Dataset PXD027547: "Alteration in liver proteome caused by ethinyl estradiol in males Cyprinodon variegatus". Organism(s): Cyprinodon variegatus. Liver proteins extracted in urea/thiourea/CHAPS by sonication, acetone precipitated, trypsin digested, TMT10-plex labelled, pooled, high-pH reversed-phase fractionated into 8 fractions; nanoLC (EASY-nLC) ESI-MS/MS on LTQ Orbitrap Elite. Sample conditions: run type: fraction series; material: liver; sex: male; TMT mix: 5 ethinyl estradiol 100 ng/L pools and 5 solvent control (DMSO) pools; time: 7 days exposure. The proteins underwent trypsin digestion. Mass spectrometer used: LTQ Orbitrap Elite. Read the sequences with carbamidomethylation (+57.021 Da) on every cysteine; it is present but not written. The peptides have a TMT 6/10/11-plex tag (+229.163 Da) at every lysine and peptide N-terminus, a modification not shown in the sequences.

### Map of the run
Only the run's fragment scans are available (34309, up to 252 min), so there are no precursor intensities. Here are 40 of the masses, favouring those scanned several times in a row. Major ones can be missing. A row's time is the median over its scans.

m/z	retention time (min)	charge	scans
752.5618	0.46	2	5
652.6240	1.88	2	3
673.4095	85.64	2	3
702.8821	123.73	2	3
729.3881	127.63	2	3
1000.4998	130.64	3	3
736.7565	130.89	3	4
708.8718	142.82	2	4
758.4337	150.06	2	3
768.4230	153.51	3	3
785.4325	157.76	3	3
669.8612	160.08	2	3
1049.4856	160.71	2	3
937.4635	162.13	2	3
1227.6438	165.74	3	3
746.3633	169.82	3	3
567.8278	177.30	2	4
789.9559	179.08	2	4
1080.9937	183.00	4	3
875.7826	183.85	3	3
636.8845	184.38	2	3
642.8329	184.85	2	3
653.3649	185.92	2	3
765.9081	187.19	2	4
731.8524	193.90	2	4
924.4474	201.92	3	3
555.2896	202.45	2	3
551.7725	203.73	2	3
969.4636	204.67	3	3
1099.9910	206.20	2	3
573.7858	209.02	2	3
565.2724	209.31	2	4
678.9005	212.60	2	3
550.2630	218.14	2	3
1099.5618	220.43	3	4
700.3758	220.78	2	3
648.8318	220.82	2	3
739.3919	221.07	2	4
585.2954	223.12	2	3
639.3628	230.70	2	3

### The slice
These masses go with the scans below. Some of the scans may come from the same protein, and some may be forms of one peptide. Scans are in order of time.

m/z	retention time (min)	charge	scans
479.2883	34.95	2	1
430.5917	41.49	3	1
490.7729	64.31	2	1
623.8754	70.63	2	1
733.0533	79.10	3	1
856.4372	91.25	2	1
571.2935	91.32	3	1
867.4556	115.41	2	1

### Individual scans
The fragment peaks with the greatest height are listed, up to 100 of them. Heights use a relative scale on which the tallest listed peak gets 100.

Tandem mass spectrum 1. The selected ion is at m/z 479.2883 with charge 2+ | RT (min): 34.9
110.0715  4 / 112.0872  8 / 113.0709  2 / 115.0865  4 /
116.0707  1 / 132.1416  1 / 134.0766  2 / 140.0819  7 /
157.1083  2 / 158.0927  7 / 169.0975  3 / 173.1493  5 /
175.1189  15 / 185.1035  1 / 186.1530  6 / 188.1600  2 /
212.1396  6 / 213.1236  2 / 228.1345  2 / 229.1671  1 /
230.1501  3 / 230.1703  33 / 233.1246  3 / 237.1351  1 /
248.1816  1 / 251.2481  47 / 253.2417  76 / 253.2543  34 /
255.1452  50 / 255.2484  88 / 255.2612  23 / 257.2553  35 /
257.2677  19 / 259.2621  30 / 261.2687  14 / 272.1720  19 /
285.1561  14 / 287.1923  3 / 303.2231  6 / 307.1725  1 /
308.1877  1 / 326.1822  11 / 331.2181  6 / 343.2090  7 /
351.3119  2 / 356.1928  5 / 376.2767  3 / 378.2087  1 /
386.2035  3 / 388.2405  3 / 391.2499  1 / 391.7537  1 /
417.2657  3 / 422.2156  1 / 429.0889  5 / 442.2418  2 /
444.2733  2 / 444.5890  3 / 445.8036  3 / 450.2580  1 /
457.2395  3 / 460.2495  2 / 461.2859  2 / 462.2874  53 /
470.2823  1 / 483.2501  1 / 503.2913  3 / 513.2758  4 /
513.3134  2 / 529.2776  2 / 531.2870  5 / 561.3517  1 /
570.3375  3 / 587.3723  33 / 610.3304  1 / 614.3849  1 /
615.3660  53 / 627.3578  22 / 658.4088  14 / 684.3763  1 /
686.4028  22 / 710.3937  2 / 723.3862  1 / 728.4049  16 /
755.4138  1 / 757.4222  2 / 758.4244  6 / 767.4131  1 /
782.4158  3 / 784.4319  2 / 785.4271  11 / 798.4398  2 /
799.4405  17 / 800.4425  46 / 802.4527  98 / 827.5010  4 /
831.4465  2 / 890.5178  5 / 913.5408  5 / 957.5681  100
Candidates:
1. TGGGLAPR	toss-up
Peak labels: immonium R-17 (112.0872) | y1-18 (157.1083) | y1-17 (158.0927) | y1 (175.1189) | tag ion (230.1703) | y2-17 (255.1452) | y2 (272.1720) | a1 (303.2231) | y3-17 (326.1822) | b1 (331.2181) | y3 (343.2090) | b2 (388.2405) | a3 (417.2657) | prec-18^2 (470.2823) | y5 (513.3134) | y6 (570.3375) | a5 (587.3723) | y7-17 (610.3304) | b5 (615.3660) | y7 (627.3578) | a6 (658.4088) | b6 (686.4028) | prec (957.5681)

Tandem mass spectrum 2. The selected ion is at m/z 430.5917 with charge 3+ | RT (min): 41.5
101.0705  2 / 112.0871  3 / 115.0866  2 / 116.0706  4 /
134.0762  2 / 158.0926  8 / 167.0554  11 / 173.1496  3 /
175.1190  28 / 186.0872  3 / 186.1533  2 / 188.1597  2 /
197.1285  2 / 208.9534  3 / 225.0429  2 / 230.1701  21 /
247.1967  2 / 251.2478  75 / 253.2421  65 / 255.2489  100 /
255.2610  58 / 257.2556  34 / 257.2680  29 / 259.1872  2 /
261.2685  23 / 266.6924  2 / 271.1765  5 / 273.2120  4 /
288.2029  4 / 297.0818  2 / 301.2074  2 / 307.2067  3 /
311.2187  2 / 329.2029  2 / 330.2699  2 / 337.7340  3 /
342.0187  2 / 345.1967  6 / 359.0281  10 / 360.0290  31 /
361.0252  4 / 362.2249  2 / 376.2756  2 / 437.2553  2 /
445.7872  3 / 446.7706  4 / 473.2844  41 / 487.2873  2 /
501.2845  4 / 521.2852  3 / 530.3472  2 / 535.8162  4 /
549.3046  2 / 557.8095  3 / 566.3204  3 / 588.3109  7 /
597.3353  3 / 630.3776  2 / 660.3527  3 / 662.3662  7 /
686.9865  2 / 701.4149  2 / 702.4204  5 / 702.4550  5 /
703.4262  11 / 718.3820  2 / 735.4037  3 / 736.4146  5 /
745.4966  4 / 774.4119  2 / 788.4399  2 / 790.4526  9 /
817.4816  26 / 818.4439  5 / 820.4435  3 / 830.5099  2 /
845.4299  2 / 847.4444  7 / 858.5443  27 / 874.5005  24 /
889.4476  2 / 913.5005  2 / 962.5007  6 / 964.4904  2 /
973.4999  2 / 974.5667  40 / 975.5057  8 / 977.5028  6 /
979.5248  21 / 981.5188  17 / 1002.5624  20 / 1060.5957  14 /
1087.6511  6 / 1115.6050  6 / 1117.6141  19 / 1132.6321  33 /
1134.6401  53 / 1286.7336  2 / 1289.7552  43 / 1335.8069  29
Candidates:
1. DKDGQIR	near certain
Peak labels: immonium Q (101.0705) | immonium R-17 (112.0871) | y1-17 (158.0926) | y1 (175.1190) | tag ion (230.1701) | y2-17 (271.1765) | y2 (288.2029) | b1 (345.1967) | y4 (473.2844) | y5 (588.3109) | b2 (702.4550) | b3 (817.4816) | b4 (874.5005) | a5 (974.5667) | b5 (1002.5624) | prec (1289.7552)

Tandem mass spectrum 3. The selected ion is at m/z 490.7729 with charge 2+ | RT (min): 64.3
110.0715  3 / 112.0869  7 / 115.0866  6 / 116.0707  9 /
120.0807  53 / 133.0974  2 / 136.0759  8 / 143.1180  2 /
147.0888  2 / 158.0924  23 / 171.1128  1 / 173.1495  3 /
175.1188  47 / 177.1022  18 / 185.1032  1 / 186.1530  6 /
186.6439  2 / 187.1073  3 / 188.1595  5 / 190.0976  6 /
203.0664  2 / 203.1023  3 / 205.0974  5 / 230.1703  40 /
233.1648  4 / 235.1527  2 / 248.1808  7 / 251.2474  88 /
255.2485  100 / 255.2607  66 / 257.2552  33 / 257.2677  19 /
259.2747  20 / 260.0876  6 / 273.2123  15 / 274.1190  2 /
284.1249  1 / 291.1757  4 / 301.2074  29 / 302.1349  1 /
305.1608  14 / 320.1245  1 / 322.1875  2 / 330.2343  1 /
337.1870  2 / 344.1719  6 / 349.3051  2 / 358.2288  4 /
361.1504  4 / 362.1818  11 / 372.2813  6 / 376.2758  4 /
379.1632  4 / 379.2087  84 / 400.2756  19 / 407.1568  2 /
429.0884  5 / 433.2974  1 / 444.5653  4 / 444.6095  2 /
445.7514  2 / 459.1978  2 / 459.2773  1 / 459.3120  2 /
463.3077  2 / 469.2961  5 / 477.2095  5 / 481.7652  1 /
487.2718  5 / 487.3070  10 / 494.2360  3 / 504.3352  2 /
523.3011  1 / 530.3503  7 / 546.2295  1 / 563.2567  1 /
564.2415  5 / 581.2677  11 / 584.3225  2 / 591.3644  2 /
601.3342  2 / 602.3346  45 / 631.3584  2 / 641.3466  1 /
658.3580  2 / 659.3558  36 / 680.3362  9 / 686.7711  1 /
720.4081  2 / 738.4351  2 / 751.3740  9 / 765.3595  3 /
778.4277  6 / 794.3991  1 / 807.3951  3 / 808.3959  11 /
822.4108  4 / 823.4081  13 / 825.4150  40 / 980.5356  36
Candidates:
1. AVSDGFR	near certain
Peak labels: immonium R-17 (112.0869) | immonium F (120.0807) | y1-17 (158.0924) | y1 (175.1188) | tag ion (230.1703) | int(SDG) (260.0876) | a1 (273.2123) | int(VSD-18) (284.1249) | b1 (301.2074) | int(VSD) (302.1349) | y2-17 (305.1608) | int(DGF) (320.1245) | y2 (322.1875) | y3-17 (362.1818) | a2 (372.2813) | y3 (379.2087) | b2 (400.2756) | int(SDGF) (407.1568) | a3 (459.3120) | b3-18 (469.2961) | y4-17 (477.2095) | prec-18^2 (481.7652) | b3 (487.3070) | y4 (494.2360) | y5-18 (563.2567) | y5-17 (564.2415) | y5 (581.2677) | b4-18 (584.3225) | b4 (602.3346) | a5 (631.3584) | b5-18 (641.3466) | b5 (659.3558) | y6 (680.3362) | prec (980.5356)

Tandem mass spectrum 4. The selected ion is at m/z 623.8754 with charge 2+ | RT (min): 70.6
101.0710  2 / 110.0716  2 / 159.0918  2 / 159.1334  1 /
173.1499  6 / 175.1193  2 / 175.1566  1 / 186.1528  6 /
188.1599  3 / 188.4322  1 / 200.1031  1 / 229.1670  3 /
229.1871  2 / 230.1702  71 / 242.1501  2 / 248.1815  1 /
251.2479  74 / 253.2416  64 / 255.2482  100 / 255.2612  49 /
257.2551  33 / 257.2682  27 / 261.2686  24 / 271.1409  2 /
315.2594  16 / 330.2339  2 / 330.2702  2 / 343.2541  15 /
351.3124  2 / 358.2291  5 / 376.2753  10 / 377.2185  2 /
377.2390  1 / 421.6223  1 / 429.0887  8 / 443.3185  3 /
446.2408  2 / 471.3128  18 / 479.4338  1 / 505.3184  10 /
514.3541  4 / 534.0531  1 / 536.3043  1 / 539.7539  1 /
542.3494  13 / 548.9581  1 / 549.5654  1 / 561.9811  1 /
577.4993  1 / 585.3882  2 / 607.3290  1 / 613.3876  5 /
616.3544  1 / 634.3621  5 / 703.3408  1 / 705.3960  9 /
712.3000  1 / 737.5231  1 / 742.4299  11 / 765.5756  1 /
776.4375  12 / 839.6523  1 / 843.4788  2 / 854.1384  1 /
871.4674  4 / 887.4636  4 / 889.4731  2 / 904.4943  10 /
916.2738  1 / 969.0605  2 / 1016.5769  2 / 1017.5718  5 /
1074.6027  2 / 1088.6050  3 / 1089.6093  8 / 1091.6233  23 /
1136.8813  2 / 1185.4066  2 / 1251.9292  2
Candidates:
1. LQAAEEK	near certain
Peak labels: immonium Q (101.0710) | tag ion (230.1702) | int(QAA) (271.1409) | a1 (315.2594) | b1 (343.2541) | y1 (376.2753) | a2 (443.3185) | b2 (471.3128) | y2 (505.3184) | a3 (514.3541) | b3 (542.3494) | a4 (585.3882) | b4 (613.3876) | y3-18 (616.3544) | y3 (634.3621) | y4 (705.3960) | b5 (742.4299) | y5 (776.4375) | a6 (843.4788) | b6 (871.4674) | y6-17 (887.4636) | y6 (904.4943)

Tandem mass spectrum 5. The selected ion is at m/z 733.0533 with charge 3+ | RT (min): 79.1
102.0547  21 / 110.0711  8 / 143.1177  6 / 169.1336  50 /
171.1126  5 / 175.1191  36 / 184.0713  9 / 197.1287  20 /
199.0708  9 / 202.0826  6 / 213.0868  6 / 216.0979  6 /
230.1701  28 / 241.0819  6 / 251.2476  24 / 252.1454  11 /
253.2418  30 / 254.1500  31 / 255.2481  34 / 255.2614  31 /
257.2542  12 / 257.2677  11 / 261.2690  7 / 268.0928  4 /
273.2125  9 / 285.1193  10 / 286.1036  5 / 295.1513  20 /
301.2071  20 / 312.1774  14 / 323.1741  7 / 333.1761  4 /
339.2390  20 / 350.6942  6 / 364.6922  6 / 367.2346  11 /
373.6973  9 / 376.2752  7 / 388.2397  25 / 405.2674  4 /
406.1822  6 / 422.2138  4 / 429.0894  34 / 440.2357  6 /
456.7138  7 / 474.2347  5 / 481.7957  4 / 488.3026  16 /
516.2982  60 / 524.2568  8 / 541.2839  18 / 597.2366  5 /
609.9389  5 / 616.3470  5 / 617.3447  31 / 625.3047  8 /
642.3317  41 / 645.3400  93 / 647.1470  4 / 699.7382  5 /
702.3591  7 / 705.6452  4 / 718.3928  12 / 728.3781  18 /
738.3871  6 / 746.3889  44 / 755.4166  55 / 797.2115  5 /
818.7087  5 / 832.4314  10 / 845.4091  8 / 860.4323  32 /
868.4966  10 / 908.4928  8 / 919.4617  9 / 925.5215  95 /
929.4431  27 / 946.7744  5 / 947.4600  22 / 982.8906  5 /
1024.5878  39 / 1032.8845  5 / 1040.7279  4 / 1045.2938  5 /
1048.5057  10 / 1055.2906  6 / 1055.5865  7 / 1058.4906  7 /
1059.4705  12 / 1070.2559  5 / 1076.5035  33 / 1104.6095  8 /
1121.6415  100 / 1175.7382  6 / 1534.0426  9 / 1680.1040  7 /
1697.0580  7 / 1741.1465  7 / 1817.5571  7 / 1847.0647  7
Candidates:
1. ASQETNSEPVGILTTQHR	near certain
Peak labels: immonium E (102.0547) | immonium H (110.0711) | int(GI-28) (143.1177) | int(PV-28) (169.1336) | int(GI) (171.1126) | y1 (175.1191) | int(NS-18) (184.0713) | int(PV) (197.1287) | int(NS) (202.0826) | int(SQ) (216.0979) | tag ion (230.1701) | int(PVG) (254.1500) | a1 (273.2125) | y2-17 (295.1513) | b1 (301.2071) | y2 (312.1774) | int(PVGI) (367.2346) | b2 (388.2397) | y3 (440.2357) | a3 (488.3026) | b3 (516.2982) | y4-17 (524.2568) | y4 (541.2839) | a4 (617.3447) | y5-17 (625.3047) | y5 (642.3317) | b4 (645.3400) | a5 (718.3928) | b5-18 (728.3781) | y6-17 (738.3871) | b5 (746.3889) | y6 (755.4166) | a6 (832.4314) | b6 (860.4323) | y7 (868.4966) | y8-17 (908.4928) | a7 (919.4617) | y8 (925.5215) | b7 (947.4600) | y9 (1024.5878) | a8 (1048.5057) | b8-18 (1058.4906) | b8-17 (1059.4705) | b8 (1076.5035) | y10-17 (1104.6095) | y10 (1121.6415)

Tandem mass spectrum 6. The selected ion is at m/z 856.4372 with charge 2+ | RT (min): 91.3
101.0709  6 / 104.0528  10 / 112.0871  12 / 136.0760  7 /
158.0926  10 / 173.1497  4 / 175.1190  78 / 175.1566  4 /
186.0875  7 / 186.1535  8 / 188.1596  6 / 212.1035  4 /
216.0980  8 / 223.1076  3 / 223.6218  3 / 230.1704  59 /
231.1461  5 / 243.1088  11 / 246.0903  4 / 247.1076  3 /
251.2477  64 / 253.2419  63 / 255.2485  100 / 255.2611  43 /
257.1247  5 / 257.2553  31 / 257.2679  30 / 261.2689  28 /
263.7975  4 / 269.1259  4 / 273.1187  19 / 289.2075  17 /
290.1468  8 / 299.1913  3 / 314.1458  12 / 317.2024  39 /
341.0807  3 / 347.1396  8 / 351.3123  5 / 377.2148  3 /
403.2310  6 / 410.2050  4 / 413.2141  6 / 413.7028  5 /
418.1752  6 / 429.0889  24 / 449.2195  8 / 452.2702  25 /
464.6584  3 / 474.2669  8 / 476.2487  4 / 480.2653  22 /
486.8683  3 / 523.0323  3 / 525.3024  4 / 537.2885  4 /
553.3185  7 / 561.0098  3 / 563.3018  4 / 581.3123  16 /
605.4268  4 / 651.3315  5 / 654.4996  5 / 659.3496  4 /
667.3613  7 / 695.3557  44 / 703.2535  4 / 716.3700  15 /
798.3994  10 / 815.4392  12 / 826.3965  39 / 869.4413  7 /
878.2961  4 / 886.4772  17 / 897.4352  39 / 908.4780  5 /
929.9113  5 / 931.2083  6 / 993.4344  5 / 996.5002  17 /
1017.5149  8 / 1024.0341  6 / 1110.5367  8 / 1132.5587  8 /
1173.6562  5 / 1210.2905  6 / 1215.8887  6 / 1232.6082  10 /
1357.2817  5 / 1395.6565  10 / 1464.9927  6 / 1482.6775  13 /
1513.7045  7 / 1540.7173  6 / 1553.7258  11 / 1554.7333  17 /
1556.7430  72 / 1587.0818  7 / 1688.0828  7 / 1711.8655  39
Candidates:
1. SYTNMAVGGQAIDR	near certain
Peak labels: immonium Q (101.0709) | immonium M (104.0528) | immonium R-17 (112.0871) | immonium Y (136.0760) | y1-17 (158.0926) | y1 (175.1190) | tag ion (230.1704) | int(GGQ) (243.1088) | int(GQA) (257.1247) | y2-17 (273.1187) | a1 (289.2075) | y2 (290.1468) | int(GGQA) (314.1458) | b1 (317.2024) | int(TNM) (347.1396) | y3 (403.2310) | int(TNMA) (418.1752) | a2 (452.2702) | y4 (474.2669) | b2 (480.2653) | a3 (553.3185) | b3-18 (563.3018) | b3 (581.3123) | y6 (659.3496) | a4 (667.3613) | b4 (695.3557) | y7 (716.3700) | a5 (798.3994) | y8 (815.4392) | b5 (826.3965) | y9-17 (869.4413) | y9 (886.4772) | b6 (897.4352) | b7 (996.5002) | y10 (1017.5149) | b9 (1110.5367) | y12 (1232.6082) | y13 (1395.6565) | prec (1711.8655)

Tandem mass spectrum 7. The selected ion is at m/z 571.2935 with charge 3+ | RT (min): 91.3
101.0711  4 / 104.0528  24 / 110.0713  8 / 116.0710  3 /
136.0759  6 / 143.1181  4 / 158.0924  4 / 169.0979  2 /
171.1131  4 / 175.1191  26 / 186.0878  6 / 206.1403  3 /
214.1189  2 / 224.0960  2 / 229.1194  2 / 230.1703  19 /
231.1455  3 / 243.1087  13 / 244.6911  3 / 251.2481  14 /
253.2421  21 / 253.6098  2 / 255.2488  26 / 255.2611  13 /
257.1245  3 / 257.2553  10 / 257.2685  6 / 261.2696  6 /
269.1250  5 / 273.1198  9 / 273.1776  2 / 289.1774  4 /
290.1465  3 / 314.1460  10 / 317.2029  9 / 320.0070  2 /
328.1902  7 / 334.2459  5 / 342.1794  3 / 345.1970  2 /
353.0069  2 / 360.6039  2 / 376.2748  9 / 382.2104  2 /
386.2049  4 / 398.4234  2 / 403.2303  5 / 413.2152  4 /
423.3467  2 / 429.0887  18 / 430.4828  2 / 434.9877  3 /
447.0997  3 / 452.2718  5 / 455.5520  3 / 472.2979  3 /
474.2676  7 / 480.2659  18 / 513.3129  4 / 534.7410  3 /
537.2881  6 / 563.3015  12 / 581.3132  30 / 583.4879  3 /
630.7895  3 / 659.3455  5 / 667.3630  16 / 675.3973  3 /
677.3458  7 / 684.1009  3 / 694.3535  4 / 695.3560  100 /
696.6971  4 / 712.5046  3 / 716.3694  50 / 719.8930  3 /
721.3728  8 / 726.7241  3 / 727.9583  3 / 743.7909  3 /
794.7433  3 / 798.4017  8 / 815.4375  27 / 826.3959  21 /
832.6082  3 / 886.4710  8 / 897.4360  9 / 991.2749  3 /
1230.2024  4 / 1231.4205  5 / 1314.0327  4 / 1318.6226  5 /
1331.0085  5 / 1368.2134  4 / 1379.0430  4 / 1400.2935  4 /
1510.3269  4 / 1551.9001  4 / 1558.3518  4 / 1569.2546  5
Same neutral mass as scan 6, at another charge and at about the same time. The peaks in common include scan 6's y1, y2, y3, y4, y6, y7, y8 and y9.
Candidates:
1. SYTNMAVGGQAIDR	near certain
Peak labels: immonium Q (101.0711) | immonium M (104.0528) | immonium Y (136.0759) | int(AV-28) (143.1181) | y1-17 (158.0924) | int(AV) (171.1131) | y1 (175.1191) | int(GQ) (186.0878) | int(VGG) (214.1189) | int(ID) (229.1194) | tag ion (230.1703) | int(GGQ) (243.1087) | int(GQA) (257.1245) | y2-17 (273.1198) | y2 (290.1465) | int(GGQA) (314.1460) | b1 (317.2029) | int(VGGQ) (342.1794) | y3-17 (386.2049) | y3 (403.2303) | a2 (452.2718) | y4 (474.2676) | b2 (480.2659) | b3-18 (563.3015) | b3 (581.3132) | y6 (659.3455) | a4 (667.3630) | b4-18 (677.3458) | b4 (695.3560) | y7 (716.3694) | a5 (798.4017) | y8 (815.4375) | b5 (826.3959) | y9 (886.4710) | b6 (897.4360)

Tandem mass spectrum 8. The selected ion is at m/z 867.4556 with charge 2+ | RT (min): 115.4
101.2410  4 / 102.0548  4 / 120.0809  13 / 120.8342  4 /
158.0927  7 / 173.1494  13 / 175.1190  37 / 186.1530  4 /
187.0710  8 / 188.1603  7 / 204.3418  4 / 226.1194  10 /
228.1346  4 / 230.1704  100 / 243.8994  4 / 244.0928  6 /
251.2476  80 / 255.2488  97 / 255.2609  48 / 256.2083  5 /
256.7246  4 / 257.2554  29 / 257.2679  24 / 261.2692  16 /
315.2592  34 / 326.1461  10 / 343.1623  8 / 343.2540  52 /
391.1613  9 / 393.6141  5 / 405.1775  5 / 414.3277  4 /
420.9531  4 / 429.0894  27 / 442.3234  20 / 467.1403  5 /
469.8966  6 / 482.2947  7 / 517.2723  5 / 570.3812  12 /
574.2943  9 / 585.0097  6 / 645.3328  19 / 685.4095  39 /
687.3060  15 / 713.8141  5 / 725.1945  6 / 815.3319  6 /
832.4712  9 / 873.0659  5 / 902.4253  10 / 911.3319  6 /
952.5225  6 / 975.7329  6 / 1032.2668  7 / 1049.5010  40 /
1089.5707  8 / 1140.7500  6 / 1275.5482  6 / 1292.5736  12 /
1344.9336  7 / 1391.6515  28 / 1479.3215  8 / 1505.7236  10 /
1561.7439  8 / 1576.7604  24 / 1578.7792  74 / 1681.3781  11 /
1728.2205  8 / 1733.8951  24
Candidates:
1. LVQDFQEAGGVGER	near certain
Peak labels: immonium E (102.0548) | immonium F (120.0809) | y1-17 (158.0927) | y1 (175.1190) | tag ion (230.1704) | a1 (315.2592) | int(VQD) (343.1623) | b1 (343.2540) | int(QDF) (391.1613) | int(FQE) (405.1775) | a2 (414.3277) | b2 (442.3234) | y5 (517.2723) | b3 (570.3812) | y6 (574.2943) | y7 (645.3328) | b4 (685.4095) | b5 (832.4712) | y9 (902.4253) | y10 (1049.5010) | b7 (1089.5707) | y12-17 (1275.5482) | y12 (1292.5736) | y13 (1391.6515) | prec (1733.8951)

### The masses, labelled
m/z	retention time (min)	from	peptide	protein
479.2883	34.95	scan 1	TGGGLAPR (uncertain)	-
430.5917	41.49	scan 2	DKDGQIR	Carnitine O-acetyltransferase (A0A3Q2CZ23)
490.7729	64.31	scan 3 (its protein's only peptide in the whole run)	AVSDGFR	Cytidine deaminase (A0A3Q2CIF7) (rests on one peptide)
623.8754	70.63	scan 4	LQAAEEK	Carnitine O-acetyltransferase (A0A3Q2CZ23)
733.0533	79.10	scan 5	ASQETNSEPVGILTTQHR	Carnitine O-acetyltransferase (A0A3Q2CZ23)
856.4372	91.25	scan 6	SYTNMAVGGQAIDR	Carnitine O-acetyltransferase (A0A3Q2CZ23)
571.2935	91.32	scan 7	SYTNMAVGGQAIDR	Carnitine O-acetyltransferase (A0A3Q2CZ23)
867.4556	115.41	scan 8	LVQDFQEAGGVGER	Carnitine O-acetyltransferase (A0A3Q2CZ23)

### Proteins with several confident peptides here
- Scans 2, 4, 5, 6, 7 and 8: 5 peptides of Carnitine O-acetyltransferase (A0A3Q2CZ23). These scans cover residues 78-91, 140-146, 248-265, 514-527 and 534-540 of its 635 residues.